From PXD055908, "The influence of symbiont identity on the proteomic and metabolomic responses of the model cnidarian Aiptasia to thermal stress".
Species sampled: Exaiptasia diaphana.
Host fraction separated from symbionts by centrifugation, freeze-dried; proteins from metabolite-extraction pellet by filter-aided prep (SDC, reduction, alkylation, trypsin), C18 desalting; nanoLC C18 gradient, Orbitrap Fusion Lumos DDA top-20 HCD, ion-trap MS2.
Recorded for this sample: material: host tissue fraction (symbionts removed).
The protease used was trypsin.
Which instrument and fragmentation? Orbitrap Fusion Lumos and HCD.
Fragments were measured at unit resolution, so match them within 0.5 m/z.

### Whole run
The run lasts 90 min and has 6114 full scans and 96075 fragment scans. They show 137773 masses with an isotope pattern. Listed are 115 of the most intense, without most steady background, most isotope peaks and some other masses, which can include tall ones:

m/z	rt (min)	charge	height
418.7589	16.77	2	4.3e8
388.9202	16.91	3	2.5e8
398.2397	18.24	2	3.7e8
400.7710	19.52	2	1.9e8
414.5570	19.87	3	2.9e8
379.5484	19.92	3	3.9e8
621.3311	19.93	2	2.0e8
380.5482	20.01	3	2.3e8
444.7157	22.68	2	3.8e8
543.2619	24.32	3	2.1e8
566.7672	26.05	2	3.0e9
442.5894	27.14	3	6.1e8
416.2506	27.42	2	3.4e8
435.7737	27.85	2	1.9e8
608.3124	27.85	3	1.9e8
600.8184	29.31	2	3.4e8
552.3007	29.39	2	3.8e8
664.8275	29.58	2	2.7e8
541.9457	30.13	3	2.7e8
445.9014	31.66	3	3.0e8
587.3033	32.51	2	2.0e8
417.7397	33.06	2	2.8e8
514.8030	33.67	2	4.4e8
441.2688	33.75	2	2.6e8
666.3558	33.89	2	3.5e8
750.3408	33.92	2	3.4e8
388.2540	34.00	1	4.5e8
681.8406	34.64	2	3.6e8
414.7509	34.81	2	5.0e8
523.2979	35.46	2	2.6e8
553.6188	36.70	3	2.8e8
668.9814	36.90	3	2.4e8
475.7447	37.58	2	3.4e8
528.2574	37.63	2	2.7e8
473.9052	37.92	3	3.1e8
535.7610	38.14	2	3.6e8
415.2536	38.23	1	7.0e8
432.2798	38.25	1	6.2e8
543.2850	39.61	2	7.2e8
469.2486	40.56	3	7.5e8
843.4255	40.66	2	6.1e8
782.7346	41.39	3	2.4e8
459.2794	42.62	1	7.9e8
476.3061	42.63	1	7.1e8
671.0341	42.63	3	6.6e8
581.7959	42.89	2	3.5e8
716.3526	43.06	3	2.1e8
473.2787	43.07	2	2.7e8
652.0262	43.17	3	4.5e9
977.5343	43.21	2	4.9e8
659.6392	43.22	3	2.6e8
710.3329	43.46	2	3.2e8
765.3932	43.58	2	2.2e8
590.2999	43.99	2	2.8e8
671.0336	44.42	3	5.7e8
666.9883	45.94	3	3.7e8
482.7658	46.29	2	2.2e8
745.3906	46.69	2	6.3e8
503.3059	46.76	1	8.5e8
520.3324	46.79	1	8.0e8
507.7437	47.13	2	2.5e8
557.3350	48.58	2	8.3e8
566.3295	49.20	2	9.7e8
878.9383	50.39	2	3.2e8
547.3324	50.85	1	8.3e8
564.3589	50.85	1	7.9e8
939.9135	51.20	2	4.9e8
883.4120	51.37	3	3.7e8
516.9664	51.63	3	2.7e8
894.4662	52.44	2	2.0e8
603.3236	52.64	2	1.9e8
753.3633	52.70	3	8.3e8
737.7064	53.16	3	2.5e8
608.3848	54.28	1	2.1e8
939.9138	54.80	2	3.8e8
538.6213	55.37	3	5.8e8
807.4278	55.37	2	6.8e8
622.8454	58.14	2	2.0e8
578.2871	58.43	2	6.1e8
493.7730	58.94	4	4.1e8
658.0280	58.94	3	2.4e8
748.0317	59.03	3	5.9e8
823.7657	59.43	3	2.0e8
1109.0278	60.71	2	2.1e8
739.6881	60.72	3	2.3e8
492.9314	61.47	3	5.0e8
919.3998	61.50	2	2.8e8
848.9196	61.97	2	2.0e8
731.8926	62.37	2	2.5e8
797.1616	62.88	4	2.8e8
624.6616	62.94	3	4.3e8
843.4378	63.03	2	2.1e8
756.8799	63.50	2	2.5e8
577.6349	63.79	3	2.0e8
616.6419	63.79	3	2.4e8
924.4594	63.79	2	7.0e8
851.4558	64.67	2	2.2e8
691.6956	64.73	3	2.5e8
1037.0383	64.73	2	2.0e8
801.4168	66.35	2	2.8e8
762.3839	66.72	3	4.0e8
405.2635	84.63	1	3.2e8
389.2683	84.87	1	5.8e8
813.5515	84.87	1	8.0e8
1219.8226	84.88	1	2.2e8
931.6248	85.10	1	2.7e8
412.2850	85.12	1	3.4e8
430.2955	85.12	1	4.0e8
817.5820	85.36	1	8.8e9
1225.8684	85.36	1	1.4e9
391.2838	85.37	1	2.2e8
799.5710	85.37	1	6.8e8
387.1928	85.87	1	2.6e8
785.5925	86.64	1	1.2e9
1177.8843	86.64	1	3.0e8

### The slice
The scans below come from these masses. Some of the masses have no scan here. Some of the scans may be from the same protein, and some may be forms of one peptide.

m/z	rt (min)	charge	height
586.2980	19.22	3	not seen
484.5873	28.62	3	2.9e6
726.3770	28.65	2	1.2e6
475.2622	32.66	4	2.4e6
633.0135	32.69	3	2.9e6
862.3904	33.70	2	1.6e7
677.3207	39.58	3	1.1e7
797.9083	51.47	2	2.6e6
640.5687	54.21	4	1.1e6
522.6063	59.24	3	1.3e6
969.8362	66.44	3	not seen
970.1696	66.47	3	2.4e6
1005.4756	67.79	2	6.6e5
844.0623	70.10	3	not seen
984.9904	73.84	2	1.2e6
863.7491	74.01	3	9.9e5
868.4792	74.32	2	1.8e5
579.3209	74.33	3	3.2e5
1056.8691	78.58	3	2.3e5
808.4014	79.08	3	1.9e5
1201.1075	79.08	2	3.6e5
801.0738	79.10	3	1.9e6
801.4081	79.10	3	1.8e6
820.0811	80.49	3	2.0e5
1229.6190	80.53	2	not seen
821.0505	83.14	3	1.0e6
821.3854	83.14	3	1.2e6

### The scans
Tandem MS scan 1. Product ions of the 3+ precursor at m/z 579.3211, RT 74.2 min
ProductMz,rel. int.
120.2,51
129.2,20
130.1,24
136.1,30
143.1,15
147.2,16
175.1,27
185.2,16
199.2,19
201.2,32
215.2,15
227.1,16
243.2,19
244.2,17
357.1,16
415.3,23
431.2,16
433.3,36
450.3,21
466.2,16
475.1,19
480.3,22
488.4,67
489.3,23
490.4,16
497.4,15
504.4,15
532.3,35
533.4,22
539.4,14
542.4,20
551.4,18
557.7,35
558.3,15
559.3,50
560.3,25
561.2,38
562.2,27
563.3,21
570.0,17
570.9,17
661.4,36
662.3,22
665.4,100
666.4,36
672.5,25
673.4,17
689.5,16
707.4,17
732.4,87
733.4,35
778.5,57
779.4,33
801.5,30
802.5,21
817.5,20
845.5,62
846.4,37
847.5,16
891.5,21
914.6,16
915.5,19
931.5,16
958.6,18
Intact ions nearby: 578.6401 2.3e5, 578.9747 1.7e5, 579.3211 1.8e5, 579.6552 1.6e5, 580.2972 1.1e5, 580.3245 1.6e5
Assignment: [Gln->pyro-Glu]-QAHLVEALLLSQQFR (secure)
Peaks accounted for: [(665.4, "y5"), (732.4, "b7"), (845.5, "b8"), (778.5, "y6"), (120.2, "immonium F"), (846.4, "b8 M+1"), (433.3, "b4"), (661.4, "b6"), (666.4, "y5 M+1"), (733.4, "b7 M+1"), (532.3, "b5"), (779.4, "y6 M+1"), (175.1, "y1"), (415.3, "b4-H2O"), (891.5, "y7"), (450.3, "y3"), (958.6, "b9"), (570.9, "b11-H2O^2")]

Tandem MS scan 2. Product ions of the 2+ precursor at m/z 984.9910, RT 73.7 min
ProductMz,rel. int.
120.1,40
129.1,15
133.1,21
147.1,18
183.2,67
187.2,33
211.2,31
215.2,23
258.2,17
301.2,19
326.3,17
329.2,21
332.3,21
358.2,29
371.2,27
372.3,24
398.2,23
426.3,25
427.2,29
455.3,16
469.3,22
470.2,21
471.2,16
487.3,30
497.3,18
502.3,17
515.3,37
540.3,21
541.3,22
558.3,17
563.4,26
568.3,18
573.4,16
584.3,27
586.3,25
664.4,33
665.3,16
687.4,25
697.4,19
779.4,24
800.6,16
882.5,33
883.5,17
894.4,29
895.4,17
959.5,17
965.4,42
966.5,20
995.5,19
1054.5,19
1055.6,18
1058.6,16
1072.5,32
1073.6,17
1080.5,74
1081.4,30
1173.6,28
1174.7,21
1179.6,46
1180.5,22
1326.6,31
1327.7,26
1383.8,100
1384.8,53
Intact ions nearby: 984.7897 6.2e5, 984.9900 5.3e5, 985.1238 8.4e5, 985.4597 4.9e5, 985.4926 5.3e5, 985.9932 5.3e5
Assignment: DVGGDAAPIDEELNAILEK (secure)
Peaks accounted for: [(1383.8, "y12"), (1384.8, "y12 M+1"), (515.3, "b6"), (187.2, "a2"), (487.3, "a6"), (1173.6, "y10"), (371.2, "y3-H2O"), (426.3, "b5-H2O"), (687.4, "y6"), (586.3, "b7"), (215.2, "b2"), (329.2, "b4"), (1174.7, "y10 M+1"), (301.2, "a4"), (568.3, "b7-H2O"), (497.3, "b6-H2O"), (147.1, "y1"), (502.3, "y4"), (558.3, "a7"), (258.2, "y2-H2O"), (1058.6, "y9"), (573.4, "y5"), (800.6, "y7"), (129.1, "y1-H2O")]

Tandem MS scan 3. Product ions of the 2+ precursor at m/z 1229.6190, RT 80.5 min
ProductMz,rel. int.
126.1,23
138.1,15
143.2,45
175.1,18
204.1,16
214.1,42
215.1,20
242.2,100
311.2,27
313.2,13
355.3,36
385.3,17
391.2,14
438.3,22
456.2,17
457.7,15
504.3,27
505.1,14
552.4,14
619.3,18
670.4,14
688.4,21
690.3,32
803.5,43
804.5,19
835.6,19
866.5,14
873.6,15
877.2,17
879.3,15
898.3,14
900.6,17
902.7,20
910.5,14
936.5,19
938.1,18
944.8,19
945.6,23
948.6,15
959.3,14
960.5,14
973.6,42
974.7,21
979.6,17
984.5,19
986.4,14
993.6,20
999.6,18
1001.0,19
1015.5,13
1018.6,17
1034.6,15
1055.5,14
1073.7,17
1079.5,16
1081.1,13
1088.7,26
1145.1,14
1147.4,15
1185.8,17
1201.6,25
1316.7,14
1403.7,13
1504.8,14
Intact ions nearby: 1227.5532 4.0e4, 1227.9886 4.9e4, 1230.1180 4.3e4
Assignment: [Carbamidomethyl]-LAITNPTADTSDIDAVIADLSER (probable)
Peaks accounted for: [(242.2, "b2"), (143.2, "a1"), (803.5, "y7"), (214.1, "a2"), (973.6, "y9"), (355.3, "b3"), (690.3, "y6"), (504.3, "y4"), (1088.7, "y10"), (1201.6, "y11"), (438.3, "b4-H2O"), (974.7, "y9 M+1"), (902.7, "y8"), (936.5, "b9-H2O"), (804.5, "y7 M+1"), (619.3, "y5"), (175.1, "y1"), (456.2, "b4"), (1055.5, "b10"), (1504.8, "y14"), (391.2, "y3"), (552.4, "b5-H2O"), (1316.7, "y12"), (1403.7, "y13")]

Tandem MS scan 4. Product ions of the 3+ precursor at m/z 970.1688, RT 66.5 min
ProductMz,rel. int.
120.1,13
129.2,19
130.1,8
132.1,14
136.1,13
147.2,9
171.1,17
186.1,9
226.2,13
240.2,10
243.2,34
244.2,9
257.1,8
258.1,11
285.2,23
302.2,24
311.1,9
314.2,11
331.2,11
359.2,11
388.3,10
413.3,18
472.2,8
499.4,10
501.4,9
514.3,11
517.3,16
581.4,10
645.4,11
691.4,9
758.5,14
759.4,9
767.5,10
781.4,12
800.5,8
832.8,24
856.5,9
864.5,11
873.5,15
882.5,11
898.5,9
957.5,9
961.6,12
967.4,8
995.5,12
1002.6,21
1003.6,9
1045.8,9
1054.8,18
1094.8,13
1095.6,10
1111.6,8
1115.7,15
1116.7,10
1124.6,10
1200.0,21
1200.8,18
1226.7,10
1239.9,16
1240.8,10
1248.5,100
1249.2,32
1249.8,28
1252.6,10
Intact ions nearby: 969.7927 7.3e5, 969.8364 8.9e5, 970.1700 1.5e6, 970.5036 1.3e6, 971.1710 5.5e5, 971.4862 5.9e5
Assignment: VANQPPIGTDAETIEQQIEDLKELQK as its M+1 isotope (secure)
Peaks accounted for: [(1248.5, "y22^2"), (832.8, "y22^3 or b16^2"), (285.2, "b3"), (1002.6, "y8"), (1200.0, "y21^2"), (129.2, "y1-H2O"), (413.3, "b4"), (171.1, "b2"), (517.3, "y4"), (1115.7, "y9"), (873.5, "y7"), (758.5, "y6"), (1094.8, "y19^2"), (258.1, "y2-NH3"), (645.4, "y5"), (1226.7, "y10-NH3"), (388.3, "y3"), (1116.7, "y9 M+1"), (147.2, "y1"), (856.5, "y7-NH3"), (1003.6, "y8 M+1"), (257.1, "a3 or y2-H2O")]

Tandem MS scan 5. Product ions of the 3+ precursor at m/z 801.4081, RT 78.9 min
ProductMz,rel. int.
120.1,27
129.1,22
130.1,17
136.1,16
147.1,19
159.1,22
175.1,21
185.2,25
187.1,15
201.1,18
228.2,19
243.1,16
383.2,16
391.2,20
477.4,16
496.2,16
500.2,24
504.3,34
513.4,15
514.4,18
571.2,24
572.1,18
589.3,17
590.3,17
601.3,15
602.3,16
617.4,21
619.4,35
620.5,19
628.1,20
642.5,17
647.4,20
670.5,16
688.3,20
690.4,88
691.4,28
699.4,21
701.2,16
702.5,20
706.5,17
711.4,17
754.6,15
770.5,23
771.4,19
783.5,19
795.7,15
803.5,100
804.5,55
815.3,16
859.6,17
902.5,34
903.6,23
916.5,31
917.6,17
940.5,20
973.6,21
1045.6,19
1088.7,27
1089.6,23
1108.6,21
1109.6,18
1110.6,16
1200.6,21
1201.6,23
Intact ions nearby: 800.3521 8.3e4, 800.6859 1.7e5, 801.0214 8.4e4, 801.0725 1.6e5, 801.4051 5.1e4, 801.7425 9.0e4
Assignment: LAITNPTADTSDIDAVIADLSER as its M+1 isotope (secure)
Peaks accounted for: [(803.5, "y7"), (690.4, "y6"), (804.5, "y7 M+1"), (619.4, "y5"), (902.5, "y8"), (504.3, "y4"), (691.4, "y6 M+1"), (1088.7, "y10"), (185.2, "b2"), (1089.6, "y10 M+1"), (1201.6, "y11"), (903.6, "y8 M+1"), (1200.6, "b12"), (973.6, "y9"), (175.1, "y1"), (940.5, "b19-H2O^2"), (702.5, "y13^2"), (391.2, "y3"), (620.5, "y5 M+1"), (711.4, "b7"), (602.3, "y5-NH3"), (513.4, "b5")]

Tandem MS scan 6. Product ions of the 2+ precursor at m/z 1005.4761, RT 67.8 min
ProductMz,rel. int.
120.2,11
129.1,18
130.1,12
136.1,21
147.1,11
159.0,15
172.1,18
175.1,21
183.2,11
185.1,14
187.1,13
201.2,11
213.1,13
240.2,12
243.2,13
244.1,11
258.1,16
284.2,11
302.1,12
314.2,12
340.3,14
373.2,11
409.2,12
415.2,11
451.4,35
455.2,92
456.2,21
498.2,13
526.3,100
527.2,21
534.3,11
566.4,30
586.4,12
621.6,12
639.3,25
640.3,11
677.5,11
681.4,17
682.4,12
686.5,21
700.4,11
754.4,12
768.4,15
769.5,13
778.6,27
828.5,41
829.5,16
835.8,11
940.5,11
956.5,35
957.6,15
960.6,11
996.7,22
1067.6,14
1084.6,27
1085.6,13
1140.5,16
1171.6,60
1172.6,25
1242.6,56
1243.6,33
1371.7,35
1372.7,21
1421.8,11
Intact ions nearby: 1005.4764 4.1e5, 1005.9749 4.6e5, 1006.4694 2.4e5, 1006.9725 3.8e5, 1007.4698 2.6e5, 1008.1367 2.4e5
Assignment: [Gln->pyro-Glu]-QLDDALEASQKFDDLYR (secure)
Peaks accounted for: [(526.3, "b5"), (455.2, "b4"), (1171.6, "y9"), (1242.6, "y10"), (828.5, "y6"), (451.4, "y3"), (956.5, "y7"), (1371.7, "y11"), (1243.6, "y10 M+1"), (566.4, "y4"), (1084.6, "y8"), (778.6, "y13^2"), (639.3, "b6"), (1172.6, "y9 M+1"), (996.7, "precursor-H2O^2"), (175.1, "y1"), (456.2, "b4 M+1"), (686.5, "y11^2"), (1372.7, "y11 M+1"), (136.1, "immonium Y"), (527.2, "b5 M+1"), (681.4, "y5"), (829.5, "y6 M+1"), (768.4, "b7"), (957.6, "y7 M+1"), (340.3, "b3"), (1067.6, "y8-NH3"), (498.2, "a5"), (1085.6, "y8 M+1"), (586.4, "y9^2"), (120.2, "immonium F"), (640.3, "b6 M+1")]

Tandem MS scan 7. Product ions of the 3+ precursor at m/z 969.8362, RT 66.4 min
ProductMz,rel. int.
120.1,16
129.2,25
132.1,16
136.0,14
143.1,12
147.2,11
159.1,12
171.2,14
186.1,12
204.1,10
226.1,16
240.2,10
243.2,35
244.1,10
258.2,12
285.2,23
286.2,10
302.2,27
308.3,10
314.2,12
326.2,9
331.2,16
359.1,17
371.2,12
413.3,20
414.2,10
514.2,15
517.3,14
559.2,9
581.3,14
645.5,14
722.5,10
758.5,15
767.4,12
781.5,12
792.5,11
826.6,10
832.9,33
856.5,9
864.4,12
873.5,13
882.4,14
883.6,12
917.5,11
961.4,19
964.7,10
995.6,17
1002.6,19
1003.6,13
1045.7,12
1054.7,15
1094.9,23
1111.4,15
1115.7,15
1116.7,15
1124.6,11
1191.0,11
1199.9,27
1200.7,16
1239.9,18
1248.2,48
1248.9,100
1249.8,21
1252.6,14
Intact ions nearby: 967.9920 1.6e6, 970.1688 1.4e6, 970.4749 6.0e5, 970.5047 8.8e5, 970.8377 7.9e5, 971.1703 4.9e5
Assignment: VANQPPIGTDAETIEQQIEDLKELQK (probable)
Peaks accounted for: [(1248.2, "y22^2"), (832.9, "b16^2 or y22^3"), (1199.9, "y21^2"), (129.2, "y1-H2O"), (285.2, "b3"), (1094.9, "y19^2"), (413.3, "b4"), (1002.6, "y8"), (758.5, "y6"), (1115.7, "y9"), (517.3, "y4"), (171.2, "b2"), (645.5, "y5"), (873.5, "y7"), (1003.6, "y8 M+1"), (258.2, "y2-NH3"), (143.1, "a2 or b3^2"), (147.2, "y1"), (856.5, "y7-NH3")]

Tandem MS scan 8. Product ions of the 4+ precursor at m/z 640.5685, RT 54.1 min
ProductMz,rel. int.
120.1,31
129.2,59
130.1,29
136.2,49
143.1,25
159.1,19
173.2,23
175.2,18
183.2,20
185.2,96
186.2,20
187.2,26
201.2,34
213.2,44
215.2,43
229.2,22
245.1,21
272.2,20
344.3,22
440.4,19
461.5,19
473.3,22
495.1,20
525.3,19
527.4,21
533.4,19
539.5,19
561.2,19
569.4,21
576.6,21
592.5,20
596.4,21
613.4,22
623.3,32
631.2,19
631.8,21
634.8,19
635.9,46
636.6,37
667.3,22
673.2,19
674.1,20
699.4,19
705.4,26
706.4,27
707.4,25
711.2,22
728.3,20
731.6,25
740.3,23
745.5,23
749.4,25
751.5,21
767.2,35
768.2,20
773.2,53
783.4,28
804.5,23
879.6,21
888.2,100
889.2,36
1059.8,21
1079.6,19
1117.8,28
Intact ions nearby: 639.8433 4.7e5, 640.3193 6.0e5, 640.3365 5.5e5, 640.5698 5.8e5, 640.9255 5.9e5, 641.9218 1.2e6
Assignment: LVLDDEVPKVDEASDEVEDKWK as its M+1 isotope (probable)
Peaks accounted for: [(888.2, "y15^2"), (185.2, "a2"), (129.2, "y1-H2O"), (635.9, "precursor-H2O^4"), (213.2, "b2"), (705.4, "y5"), (804.5, "y6"), (667.3, "b6-H2O"), (1059.8, "y18^2"), (592.5, "y15^3"), (159.1, "immonium W"), (461.5, "y3")]

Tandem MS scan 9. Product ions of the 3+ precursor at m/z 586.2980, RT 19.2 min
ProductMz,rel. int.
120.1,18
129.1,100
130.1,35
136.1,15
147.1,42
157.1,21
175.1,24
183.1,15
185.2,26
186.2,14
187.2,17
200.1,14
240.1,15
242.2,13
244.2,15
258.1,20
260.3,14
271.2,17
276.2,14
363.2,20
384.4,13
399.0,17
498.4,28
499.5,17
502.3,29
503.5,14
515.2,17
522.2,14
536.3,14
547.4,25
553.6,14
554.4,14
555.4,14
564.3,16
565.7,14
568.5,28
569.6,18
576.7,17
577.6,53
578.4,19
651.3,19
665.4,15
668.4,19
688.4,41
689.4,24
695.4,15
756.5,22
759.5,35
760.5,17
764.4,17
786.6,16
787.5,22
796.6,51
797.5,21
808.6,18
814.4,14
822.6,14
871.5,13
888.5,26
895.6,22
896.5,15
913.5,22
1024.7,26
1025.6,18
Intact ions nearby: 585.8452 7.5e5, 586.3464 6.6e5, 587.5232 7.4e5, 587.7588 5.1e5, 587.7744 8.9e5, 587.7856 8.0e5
Assignment: LAAAKEDGIEAGEQQAR (secure)
Peaks accounted for: [(688.4, "y6"), (759.5, "y7"), (502.3, "y4"), (888.5, "y8"), (185.2, "b2"), (175.1, "y1"), (689.4, "y6 M+1"), (756.5, "b8 or b15^2"), (157.1, "a2 or y1-H2O"), (760.5, "y7 M+1"), (822.6, "y16^2")]

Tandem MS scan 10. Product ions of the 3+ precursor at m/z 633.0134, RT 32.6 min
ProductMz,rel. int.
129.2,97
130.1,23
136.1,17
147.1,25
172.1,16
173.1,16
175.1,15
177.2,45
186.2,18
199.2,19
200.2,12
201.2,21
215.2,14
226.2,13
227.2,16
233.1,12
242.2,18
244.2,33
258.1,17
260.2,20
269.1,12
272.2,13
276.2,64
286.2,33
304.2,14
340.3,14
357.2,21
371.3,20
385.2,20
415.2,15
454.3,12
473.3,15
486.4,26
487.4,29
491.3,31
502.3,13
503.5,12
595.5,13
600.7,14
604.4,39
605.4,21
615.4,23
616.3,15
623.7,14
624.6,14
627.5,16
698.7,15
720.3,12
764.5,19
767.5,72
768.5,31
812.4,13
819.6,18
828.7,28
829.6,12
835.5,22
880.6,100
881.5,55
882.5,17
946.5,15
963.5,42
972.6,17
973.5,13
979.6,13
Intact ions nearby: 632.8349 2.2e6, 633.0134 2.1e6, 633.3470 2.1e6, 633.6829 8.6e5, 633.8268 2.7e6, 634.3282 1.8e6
Assignment: LKELQEAINDKEPEIK (secure)
Peaks accounted for: [(129.2, "y1-H2O"), (828.7, "y14^2"), (486.4, "y4"), (147.1, "y1"), (615.4, "y5"), (260.2, "y2"), (242.2, "b2"), (819.6, "b14^2 or y14-H2O^2"), (972.6, "y8"), (973.5, "y8 M+1"), (812.4, "b7"), (454.3, "b8-H2O^2")]

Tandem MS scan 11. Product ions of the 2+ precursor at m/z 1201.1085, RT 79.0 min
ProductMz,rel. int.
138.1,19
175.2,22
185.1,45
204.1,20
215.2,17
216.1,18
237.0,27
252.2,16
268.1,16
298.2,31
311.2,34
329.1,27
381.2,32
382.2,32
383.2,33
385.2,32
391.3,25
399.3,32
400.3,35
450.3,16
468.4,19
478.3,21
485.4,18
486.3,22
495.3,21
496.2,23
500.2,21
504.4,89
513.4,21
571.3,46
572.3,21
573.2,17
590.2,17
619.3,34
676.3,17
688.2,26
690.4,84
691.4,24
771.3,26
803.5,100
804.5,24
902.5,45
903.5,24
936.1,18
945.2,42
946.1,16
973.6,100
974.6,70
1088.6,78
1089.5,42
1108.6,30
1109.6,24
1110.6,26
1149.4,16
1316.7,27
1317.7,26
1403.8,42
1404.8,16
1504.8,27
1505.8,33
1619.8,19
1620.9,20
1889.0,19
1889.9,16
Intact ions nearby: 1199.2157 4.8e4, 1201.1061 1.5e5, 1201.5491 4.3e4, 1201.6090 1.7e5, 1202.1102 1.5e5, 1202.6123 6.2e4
Relative to scan 3, this peptide measures about 57.02 Da lighter. The peaks in common include that scan's y6, y7, y8, y9, y10, y12, y13 and y14. Moved by the same mass: scan 3's b2 to 185.1, b3 to 298.2, b4 to 399.3.
Assignment: LAITNPTADTSDIDAVIADLSER (secure)
Peaks accounted for: [(973.6, "y9"), (803.5, "y7"), (504.4, "y4"), (690.4, "y6"), (1088.6, "y10"), (974.6, "y9 M+1"), (902.5, "y8"), (185.1, "b2"), (1403.8, "y13"), (945.2, "y18^2"), (1089.5, "y10 M+1"), (619.3, "y5"), (381.2, "b4-H2O"), (399.3, "b4"), (298.2, "b3"), (1504.8, "y14"), (1316.7, "y12"), (1317.7, "y12 M+1"), (391.3, "y3"), (691.4, "y6 M+1"), (804.5, "y7 M+1"), (903.5, "y8 M+1"), (496.2, "b5-NH3"), (175.2, "y1"), (486.3, "y4-H2O"), (495.3, "b5-H2O"), (513.4, "b5"), (1620.9, "y15 M+1"), (1889.0, "y18"), (1619.8, "y15"), (485.4, "a5"), (936.1, "y18-H2O^2"), (1889.9, "y18 M+1"), (1404.8, "y13 M+1")]

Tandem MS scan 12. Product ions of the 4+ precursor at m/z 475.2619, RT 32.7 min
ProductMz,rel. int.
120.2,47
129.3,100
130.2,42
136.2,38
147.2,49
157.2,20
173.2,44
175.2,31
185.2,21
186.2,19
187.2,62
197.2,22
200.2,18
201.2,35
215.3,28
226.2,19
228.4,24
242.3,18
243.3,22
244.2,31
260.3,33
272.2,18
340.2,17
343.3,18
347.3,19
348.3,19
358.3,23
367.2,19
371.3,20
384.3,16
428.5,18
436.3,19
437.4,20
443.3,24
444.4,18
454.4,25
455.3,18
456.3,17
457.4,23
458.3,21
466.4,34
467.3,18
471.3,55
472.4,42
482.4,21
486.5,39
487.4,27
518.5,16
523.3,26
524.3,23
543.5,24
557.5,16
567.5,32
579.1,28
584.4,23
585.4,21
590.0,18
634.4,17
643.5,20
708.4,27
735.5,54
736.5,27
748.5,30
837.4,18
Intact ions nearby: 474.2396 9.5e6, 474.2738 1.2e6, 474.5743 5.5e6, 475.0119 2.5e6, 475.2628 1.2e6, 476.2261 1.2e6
Assignment: LKELQEAINDKEPEIK as its M+1 isotope (secure)
Peaks accounted for: [(129.3, "y1-H2O"), (147.2, "y1"), (486.5, "y4"), (260.3, "y2"), (579.1, "y10^2"), (543.5, "y9^2"), (643.5, "y11^2"), (242.3, "b2 or y2-H2O"), (343.3, "a3")]

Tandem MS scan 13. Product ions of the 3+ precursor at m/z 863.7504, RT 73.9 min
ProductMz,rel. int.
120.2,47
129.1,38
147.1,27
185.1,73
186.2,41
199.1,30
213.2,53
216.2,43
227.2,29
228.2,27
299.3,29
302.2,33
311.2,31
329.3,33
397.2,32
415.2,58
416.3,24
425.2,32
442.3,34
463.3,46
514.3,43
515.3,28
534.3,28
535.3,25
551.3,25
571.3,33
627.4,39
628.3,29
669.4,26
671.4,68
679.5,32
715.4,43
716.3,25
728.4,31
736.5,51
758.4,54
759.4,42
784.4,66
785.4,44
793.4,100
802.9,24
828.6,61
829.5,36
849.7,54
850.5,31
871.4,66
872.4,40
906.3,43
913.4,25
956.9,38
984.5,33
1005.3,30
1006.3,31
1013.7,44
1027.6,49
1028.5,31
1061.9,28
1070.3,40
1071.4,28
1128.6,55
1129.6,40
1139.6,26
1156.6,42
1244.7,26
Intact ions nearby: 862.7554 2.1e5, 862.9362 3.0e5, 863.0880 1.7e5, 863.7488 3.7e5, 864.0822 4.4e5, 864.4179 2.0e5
Assignment: KSTLEGVISQGDAFENEFDDFLK (probable)
Peaks accounted for: [(784.4, "y6"), (828.6, "b8"), (1027.6, "y8"), (120.2, "immonium F"), (216.2, "b2"), (514.3, "y8^2"), (715.4, "b7"), (1156.6, "y9"), (829.5, "b8 M+1"), (1028.5, "y8 M+1"), (299.3, "b3-H2O"), (147.1, "y1"), (1139.6, "y9-NH3"), (551.3, "b11^2"), (913.4, "y7"), (716.3, "b7 M+1")]

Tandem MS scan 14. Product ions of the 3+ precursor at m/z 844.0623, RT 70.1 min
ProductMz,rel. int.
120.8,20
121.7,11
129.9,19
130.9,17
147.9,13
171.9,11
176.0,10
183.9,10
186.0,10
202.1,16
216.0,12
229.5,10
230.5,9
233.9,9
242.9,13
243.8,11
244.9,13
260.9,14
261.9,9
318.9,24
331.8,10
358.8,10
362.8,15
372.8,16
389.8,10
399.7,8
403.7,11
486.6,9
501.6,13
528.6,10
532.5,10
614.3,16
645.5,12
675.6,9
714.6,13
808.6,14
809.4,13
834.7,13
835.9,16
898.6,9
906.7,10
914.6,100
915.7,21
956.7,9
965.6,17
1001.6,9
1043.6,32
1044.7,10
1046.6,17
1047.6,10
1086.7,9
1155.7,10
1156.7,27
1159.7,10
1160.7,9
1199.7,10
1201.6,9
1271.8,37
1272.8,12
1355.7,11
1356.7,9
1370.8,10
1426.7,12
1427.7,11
Assignment: EEVVATTNDPVM[Oxidation]AANLEEQLNNL (outside chance)
Peaks accounted for: [(965.6, "b18^2"), (1155.7, "b11"), (1086.7, "y9")]

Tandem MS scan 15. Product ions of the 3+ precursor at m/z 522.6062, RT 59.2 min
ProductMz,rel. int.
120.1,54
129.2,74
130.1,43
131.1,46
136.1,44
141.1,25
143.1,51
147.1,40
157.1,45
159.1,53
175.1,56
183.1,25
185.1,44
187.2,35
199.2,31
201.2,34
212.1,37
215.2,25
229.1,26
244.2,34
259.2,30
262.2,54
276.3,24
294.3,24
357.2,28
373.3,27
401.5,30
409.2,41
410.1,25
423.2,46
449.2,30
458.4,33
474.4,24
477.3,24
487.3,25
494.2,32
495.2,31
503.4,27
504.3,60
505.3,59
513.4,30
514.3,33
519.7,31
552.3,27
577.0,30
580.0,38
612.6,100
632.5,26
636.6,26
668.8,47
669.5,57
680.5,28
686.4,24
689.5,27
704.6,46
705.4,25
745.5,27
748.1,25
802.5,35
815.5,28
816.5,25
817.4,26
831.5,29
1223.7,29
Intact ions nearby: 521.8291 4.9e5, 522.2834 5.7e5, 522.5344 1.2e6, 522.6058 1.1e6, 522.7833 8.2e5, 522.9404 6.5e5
Assignment: ASALADDLEKYLEK (secure)
Peaks accounted for: [(612.6, "y10^2"), (129.2, "y1-H2O"), (159.1, "b2"), (668.8, "y11^2"), (131.1, "a2"), (704.6, "y12^2"), (136.1, "immonium Y"), (147.1, "y1"), (212.1, "b3-H2O"), (519.7, "y8^2"), (577.0, "y9^2"), (1223.7, "y10"), (680.5, "y5"), (552.3, "y4"), (748.1, "y13^2"), (141.1, "b2-H2O"), (276.3, "y2")]

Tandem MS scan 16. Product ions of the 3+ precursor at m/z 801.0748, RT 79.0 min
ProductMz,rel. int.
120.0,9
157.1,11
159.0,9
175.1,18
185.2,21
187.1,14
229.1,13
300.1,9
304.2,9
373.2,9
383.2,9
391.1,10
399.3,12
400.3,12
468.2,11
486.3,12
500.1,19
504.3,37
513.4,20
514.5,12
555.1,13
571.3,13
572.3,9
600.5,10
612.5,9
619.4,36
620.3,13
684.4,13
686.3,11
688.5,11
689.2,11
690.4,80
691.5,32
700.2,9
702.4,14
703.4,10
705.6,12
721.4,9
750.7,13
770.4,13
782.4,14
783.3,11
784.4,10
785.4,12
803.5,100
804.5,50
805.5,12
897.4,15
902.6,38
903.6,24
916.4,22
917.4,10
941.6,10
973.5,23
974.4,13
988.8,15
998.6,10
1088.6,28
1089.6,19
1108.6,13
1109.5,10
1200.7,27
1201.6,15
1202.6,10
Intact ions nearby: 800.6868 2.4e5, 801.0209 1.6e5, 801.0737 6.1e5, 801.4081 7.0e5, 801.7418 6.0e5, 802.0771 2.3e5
Same neutral mass as scan 11, at another charge and at about the same time. Shared peaks include scan 11's y3, y4, y5, y6, y7, y8, y9 and y10.
Assignment: LAITNPTADTSDIDAVIADLSER (secure)
Peaks accounted for: [(803.5, "y7"), (690.4, "y6"), (804.5, "y7 M+1"), (902.6, "y8"), (504.3, "y4"), (619.4, "y5"), (691.5, "y6 M+1"), (1088.6, "y10"), (1200.7, "b12"), (903.6, "y8 M+1"), (973.5, "y9"), (185.2, "b2"), (513.4, "b5"), (1089.6, "y10 M+1"), (175.1, "y1"), (897.4, "b9"), (782.4, "b8"), (702.4, "y13^2"), (974.4, "y9 M+1"), (750.7, "b15^2"), (620.3, "y5 M+1"), (785.4, "y7-H2O"), (399.3, "b4"), (486.3, "y4-H2O"), (157.1, "y1-H2O or a2"), (391.1, "y3"), (998.6, "b10"), (373.2, "y3-H2O"), (304.2, "y2")]

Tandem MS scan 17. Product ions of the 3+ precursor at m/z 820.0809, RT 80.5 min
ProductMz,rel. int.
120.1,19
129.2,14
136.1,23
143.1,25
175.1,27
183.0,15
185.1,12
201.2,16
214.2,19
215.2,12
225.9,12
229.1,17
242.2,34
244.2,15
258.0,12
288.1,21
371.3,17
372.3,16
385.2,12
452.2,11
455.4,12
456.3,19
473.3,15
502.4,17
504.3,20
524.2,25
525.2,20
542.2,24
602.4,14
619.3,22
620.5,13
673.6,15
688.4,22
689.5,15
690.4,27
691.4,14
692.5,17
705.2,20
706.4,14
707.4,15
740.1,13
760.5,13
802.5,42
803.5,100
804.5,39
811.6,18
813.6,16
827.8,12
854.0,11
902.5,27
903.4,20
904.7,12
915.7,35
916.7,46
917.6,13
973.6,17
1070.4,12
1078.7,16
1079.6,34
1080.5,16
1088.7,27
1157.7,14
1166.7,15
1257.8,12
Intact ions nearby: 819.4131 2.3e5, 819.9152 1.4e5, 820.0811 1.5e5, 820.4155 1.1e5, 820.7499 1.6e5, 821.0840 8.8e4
Same neutral mass as scan 3, at another charge and at about the same time. The peaks in common include that scan's y1, y4, y5, y6, y7, y8, y9 and y10.
Assignment: [Carbamidomethyl]-LAITNPTADTSDIDAVIADLSER (uncertain)
Peaks accounted for: [(803.5, "y7"), (804.5, "y7 M+1"), (242.2, "b2"), (690.4, "y6"), (1088.7, "y10"), (175.1, "y1"), (902.5, "y8"), (143.1, "a1"), (619.3, "y5"), (504.3, "y4"), (903.4, "y8 M+1"), (214.2, "a2"), (456.3, "b4"), (811.6, "a8"), (973.6, "y9"), (691.4, "y6 M+1")]

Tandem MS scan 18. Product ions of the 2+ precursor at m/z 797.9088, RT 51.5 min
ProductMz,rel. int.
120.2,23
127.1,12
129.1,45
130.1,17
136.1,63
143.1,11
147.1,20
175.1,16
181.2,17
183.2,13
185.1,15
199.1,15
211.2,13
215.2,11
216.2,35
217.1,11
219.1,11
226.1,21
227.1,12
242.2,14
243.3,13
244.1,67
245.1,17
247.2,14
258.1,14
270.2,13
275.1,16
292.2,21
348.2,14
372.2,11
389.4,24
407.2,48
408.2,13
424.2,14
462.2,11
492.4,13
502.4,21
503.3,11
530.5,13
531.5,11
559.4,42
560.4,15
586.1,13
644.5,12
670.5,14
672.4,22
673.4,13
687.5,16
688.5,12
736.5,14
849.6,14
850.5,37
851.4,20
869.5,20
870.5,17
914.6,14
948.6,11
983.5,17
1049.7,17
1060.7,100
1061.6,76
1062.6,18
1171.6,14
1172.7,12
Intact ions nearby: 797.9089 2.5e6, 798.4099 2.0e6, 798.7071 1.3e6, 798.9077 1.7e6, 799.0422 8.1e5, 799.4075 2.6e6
Assignment: NEYQPIYQGILEK (secure)
Peaks accounted for: [(1060.7, "y9"), (1061.6, "y9 M+1"), (244.1, "b2"), (136.1, "immonium Y"), (407.2, "b3"), (129.1, "y1-H2O"), (559.4, "y5"), (850.5, "y7"), (216.2, "a2"), (389.4, "y3"), (226.1, "b2-H2O"), (502.4, "y4"), (147.1, "y1"), (851.4, "y7 M+1"), (687.5, "y6"), (560.4, "y5 M+1"), (670.5, "y6-NH3"), (1171.6, "y10-NH3"), (408.2, "b3 M+1"), (1172.7, "y10-NH3 M+1")]

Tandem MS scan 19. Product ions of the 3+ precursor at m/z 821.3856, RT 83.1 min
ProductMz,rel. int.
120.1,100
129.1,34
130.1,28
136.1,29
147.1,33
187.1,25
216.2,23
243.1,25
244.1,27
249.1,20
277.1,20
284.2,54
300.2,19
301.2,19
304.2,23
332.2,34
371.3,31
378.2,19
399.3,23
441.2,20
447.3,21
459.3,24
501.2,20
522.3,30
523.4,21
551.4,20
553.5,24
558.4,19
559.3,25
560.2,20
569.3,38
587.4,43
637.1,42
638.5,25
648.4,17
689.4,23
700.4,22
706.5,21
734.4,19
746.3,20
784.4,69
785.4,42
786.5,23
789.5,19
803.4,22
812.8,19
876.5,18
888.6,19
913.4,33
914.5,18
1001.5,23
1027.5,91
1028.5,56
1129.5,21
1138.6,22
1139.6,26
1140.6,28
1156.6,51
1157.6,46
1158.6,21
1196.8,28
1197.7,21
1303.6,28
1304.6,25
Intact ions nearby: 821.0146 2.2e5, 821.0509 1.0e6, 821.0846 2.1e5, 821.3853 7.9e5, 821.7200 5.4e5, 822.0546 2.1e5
Assignment: STLEGVISQGDAFENEFDDFLK as its M+1 isotope (secure)
Peaks accounted for: [(120.1, "immonium F"), (1027.5, "y8"), (784.4, "y6"), (1028.5, "y8 M+1"), (284.2, "b3-H2O"), (1156.6, "y9"), (1157.6, "y9 M+1"), (587.4, "b6"), (785.4, "y6 M+1"), (569.3, "b6-H2O"), (129.1, "y1-H2O"), (147.1, "y1"), (913.4, "y7"), (522.3, "y4"), (1303.6, "y10"), (1140.6, "b12-H2O"), (559.3, "a6"), (1304.6, "y10 M+1"), (700.4, "b7"), (1138.6, "y9-H2O"), (914.5, "y7 M+1")]

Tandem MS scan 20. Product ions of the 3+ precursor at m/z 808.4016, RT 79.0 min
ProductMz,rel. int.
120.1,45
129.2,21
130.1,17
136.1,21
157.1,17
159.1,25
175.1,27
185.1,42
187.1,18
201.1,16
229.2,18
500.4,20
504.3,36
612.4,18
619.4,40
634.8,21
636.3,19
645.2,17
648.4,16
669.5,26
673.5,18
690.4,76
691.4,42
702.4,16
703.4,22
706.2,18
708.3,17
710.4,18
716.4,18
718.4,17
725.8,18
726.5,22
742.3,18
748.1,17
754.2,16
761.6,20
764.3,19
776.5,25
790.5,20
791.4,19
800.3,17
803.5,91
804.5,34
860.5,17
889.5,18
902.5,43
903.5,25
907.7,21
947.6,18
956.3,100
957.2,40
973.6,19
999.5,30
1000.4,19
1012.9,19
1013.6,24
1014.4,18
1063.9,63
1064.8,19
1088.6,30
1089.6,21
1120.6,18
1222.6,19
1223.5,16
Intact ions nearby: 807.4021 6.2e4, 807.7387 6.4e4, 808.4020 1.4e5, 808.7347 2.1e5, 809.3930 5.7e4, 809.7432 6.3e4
Compared with scan 16, the neutral mass is about 21.98 Da heavier. The peaks in common include that scan's y1, y4, y5, y6, y7, y8, y9 and y10. Shifted by that mass, divided by the ion's charge: scan 16's b12 to 1222.6, b15^2 to 761.6.
Assignment: LAITNPTADTSDIDAVIADLSER plus a sodium ion in place of a proton (+21.982 Da), site not determined (probable)
Peaks accounted for: [(956.3, "y18^2"), (803.5, "y7"), (690.4, "y6"), (1063.9, "y20^2"), (902.5, "y8"), (691.4, "y6 M+1"), (185.1, "b2"), (619.4, "y5"), (504.3, "y4"), (804.5, "y7 M+1"), (1088.6, "y10"), (175.1, "y1"), (903.5, "y8 M+1"), (907.7, "y17^2"), (1089.6, "y10 M+1"), (761.6, "b15^2"), (1222.6, "b12"), (1012.9, "y19^2"), (973.6, "y9"), (157.1, "y1-H2O or a2"), (1223.5, "b12 M+1")]

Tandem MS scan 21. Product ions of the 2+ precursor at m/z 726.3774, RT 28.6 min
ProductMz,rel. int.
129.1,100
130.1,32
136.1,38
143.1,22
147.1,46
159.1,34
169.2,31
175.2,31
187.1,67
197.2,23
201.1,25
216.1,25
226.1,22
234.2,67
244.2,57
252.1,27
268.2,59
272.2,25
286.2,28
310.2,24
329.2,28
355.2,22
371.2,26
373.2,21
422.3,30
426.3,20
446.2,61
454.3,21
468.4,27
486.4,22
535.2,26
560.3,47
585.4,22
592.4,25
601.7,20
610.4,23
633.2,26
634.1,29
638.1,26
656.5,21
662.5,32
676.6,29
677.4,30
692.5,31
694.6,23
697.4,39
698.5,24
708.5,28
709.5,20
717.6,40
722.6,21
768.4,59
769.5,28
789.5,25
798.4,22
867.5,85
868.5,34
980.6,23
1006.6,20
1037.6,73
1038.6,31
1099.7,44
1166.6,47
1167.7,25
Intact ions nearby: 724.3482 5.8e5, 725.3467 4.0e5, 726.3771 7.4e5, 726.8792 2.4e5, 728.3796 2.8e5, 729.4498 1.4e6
Assignment: VSVEGIVAHNPDSK (secure)
Peaks accounted for: [(129.1, "y1-H2O"), (867.5, "y8"), (1037.6, "y10"), (234.2, "y2"), (187.1, "b2"), (446.2, "y4"), (268.2, "b3-H2O"), (768.4, "y7"), (1166.6, "y11"), (560.3, "y5"), (147.1, "y1"), (717.6, "precursor-H2O^2"), (697.4, "y6"), (868.5, "y8 M+1"), (159.1, "a2"), (1038.6, "y10 M+1"), (169.2, "b2-H2O"), (769.5, "y7 M+1"), (286.2, "b3"), (216.1, "y2-H2O"), (1167.7, "y11 M+1"), (980.6, "y9"), (585.4, "b6"), (454.3, "b5-H2O"), (656.5, "a7"), (1006.6, "b10")]

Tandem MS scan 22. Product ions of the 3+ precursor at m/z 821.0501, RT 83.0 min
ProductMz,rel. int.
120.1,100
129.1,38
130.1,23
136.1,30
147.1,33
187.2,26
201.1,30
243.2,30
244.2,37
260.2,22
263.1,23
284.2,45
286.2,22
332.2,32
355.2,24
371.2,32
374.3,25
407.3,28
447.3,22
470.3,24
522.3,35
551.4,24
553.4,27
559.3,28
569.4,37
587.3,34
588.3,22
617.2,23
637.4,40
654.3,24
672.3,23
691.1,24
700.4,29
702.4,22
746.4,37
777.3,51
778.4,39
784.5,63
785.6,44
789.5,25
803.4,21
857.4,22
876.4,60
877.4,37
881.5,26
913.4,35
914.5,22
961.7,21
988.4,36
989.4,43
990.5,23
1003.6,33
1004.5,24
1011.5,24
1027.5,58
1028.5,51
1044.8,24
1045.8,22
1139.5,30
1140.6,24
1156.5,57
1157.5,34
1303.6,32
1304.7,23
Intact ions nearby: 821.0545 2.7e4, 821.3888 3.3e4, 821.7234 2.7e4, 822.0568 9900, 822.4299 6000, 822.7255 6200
Compared with scan 13, this peptide measures about 128.10 Da lighter. Recurring here: that scan's y1, y6, y7, y8 and y9. Shifted by that mass: scan 13's b7 to 587.3 (b6 here), b8 to 700.4 (b7 here).
Assignment: STLEGVISQGDAFENEFDDFLK (secure)
Peaks accounted for: [(120.1, "immonium F"), (784.5, "y6"), (1027.5, "y8"), (1156.5, "y9"), (284.2, "b3-H2O"), (637.4, "y5"), (129.1, "y1-H2O"), (913.4, "y7"), (522.3, "y4"), (1157.5, "y9 M+1"), (587.3, "b6"), (147.1, "y1"), (1303.6, "y10"), (1139.5, "y9-NH3"), (700.4, "b7"), (407.3, "y3"), (559.3, "a6"), (881.5, "y15^2"), (470.3, "b5-H2O"), (1304.7, "y10 M+1"), (260.2, "y2"), (914.5, "y7 M+1"), (961.7, "b18-H2O^2")]

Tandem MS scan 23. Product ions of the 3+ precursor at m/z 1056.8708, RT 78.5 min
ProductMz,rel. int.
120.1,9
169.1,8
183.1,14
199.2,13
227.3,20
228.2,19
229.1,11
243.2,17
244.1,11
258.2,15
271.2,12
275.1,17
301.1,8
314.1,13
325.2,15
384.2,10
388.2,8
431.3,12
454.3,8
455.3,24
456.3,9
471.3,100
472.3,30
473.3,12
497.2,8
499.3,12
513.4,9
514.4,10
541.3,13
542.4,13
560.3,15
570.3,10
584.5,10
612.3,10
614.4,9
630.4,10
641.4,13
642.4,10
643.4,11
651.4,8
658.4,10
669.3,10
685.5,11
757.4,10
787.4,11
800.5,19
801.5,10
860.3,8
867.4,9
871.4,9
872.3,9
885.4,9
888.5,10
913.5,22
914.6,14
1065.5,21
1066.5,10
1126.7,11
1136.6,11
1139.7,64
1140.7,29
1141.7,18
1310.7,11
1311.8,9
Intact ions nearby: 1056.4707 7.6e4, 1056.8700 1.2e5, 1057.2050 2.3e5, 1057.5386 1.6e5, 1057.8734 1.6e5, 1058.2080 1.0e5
Assignment: LNPSFVETIESGQDILDGNPELDTLPVQK (probable)
Peaks accounted for: [(471.3, "y4"), (1139.7, "y10"), (472.3, "y4 M+1"), (1140.7, "y10 M+1"), (913.5, "y8"), (800.5, "y7"), (275.1, "y2"), (325.2, "b3"), (914.6, "y8 M+1"), (641.4, "b6-NH3"), (541.3, "b5-H2O"), (685.5, "y6"), (787.4, "b7"), (1310.7, "y12"), (584.5, "y5"), (384.2, "a4"), (570.3, "y10^2"), (801.5, "y7 M+1"), (658.4, "b6"), (630.4, "a6"), (888.5, "b8"), (871.4, "b8-NH3"), (120.1, "immonium F"), (1311.8, "y12 M+1"), (454.3, "y4-NH3")]

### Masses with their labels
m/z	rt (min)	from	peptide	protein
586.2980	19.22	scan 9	LAAAKEDGIEAGEQQAR	Dystonin-like (A0A913WYD5)
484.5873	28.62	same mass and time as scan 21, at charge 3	VSVEGIVAHNPDSK	Dystonin-like (A0A913WYD5)
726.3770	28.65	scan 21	VSVEGIVAHNPDSK	Dystonin-like (A0A913WYD5)
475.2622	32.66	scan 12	LKELQEAINDKEPEIK as its M+1 isotope	Dystonin-like (A0A913WYD5)
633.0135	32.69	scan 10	LKELQEAINDKEPEIK	Dystonin-like (A0A913WYD5)
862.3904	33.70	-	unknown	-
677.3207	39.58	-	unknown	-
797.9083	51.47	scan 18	NEYQPIYQGILEK	Dystonin-like (A0A913WYD5)
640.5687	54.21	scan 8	LVLDDEVPKVDEASDEVEDKWK as its M+1 isotope	Dystonin-like (A0A913WYD5)
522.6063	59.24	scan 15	ASALADDLEKYLEK	Dystonin-like (A0A913WYD5)
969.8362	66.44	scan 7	VANQPPIGTDAETIEQQIEDLKELQK	Dystonin-like (A0A913WYD5)
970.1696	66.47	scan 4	VANQPPIGTDAETIEQQIEDLKELQK as its M+1 isotope	Dystonin-like (A0A913WYD5)
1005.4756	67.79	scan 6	[Gln->pyro-Glu]-QLDDALEASQKFDDLYR	Dystonin-like (A0A913WYD5)
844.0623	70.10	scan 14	EEVVATTNDPVM[Oxidation]AANLEEQLNNL (only a guess)	Dystonin-like (A0A913WYD5), if the peptide is right
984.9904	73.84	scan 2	DVGGDAAPIDEELNAILEK	Dystonin-like (A0A913WYD5)
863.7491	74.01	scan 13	KSTLEGVISQGDAFENEFDDFLK	Dystonin-like (A0A913WYD5)
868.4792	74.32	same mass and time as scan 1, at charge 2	[Gln->pyro-Glu]-QAHLVEALLLSQQFR	Dystonin-like (A0A913WYD5)
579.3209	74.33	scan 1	[Gln->pyro-Glu]-QAHLVEALLLSQQFR	Dystonin-like (A0A913WYD5)
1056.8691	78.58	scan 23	LNPSFVETIESGQDILDGNPELDTLPVQK	Dystonin-like (A0A913WYD5)
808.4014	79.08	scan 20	LAITNPTADTSDIDAVIADLSER with a sodium ion in place of a proton (+21.982 Da) (unlocalised)	Dystonin-like (A0A913WYD5)
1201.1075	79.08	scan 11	LAITNPTADTSDIDAVIADLSER	Dystonin-like (A0A913WYD5)
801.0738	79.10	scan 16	LAITNPTADTSDIDAVIADLSER	Dystonin-like (A0A913WYD5)
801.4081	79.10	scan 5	LAITNPTADTSDIDAVIADLSER as its M+1 isotope	Dystonin-like (A0A913WYD5)
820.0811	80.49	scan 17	[Carbamidomethyl]-LAITNPTADTSDIDAVIADLSER (uncertain)	Dystonin-like (A0A913WYD5), if the peptide is right
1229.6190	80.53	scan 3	[Carbamidomethyl]-LAITNPTADTSDIDAVIADLSER	Dystonin-like (A0A913WYD5)
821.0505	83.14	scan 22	STLEGVISQGDAFENEFDDFLK	Dystonin-like (A0A913WYD5)
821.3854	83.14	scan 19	STLEGVISQGDAFENEFDDFLK as its M+1 isotope	Dystonin-like (A0A913WYD5)

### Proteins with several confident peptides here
- Scans 1, 2, 3, 4, 5, 6, 7, 8, 9, 10, 11, 12, 13, 15, 16, 18, 19, 20, 21, 22 and 23: 14 peptides of Dystonin-like (A0A913WYD5). These scans cover residues 6518-6536, 6658-6680, 6707-6719, 6936-6964, 6987-7000, 7123-7148, 7167-7189, 7313-7329, 7453-7485, 7497-7518, 7637-7651 and 7814-7827 of its 9305 residues. Scans 14 and 17 may belong here too.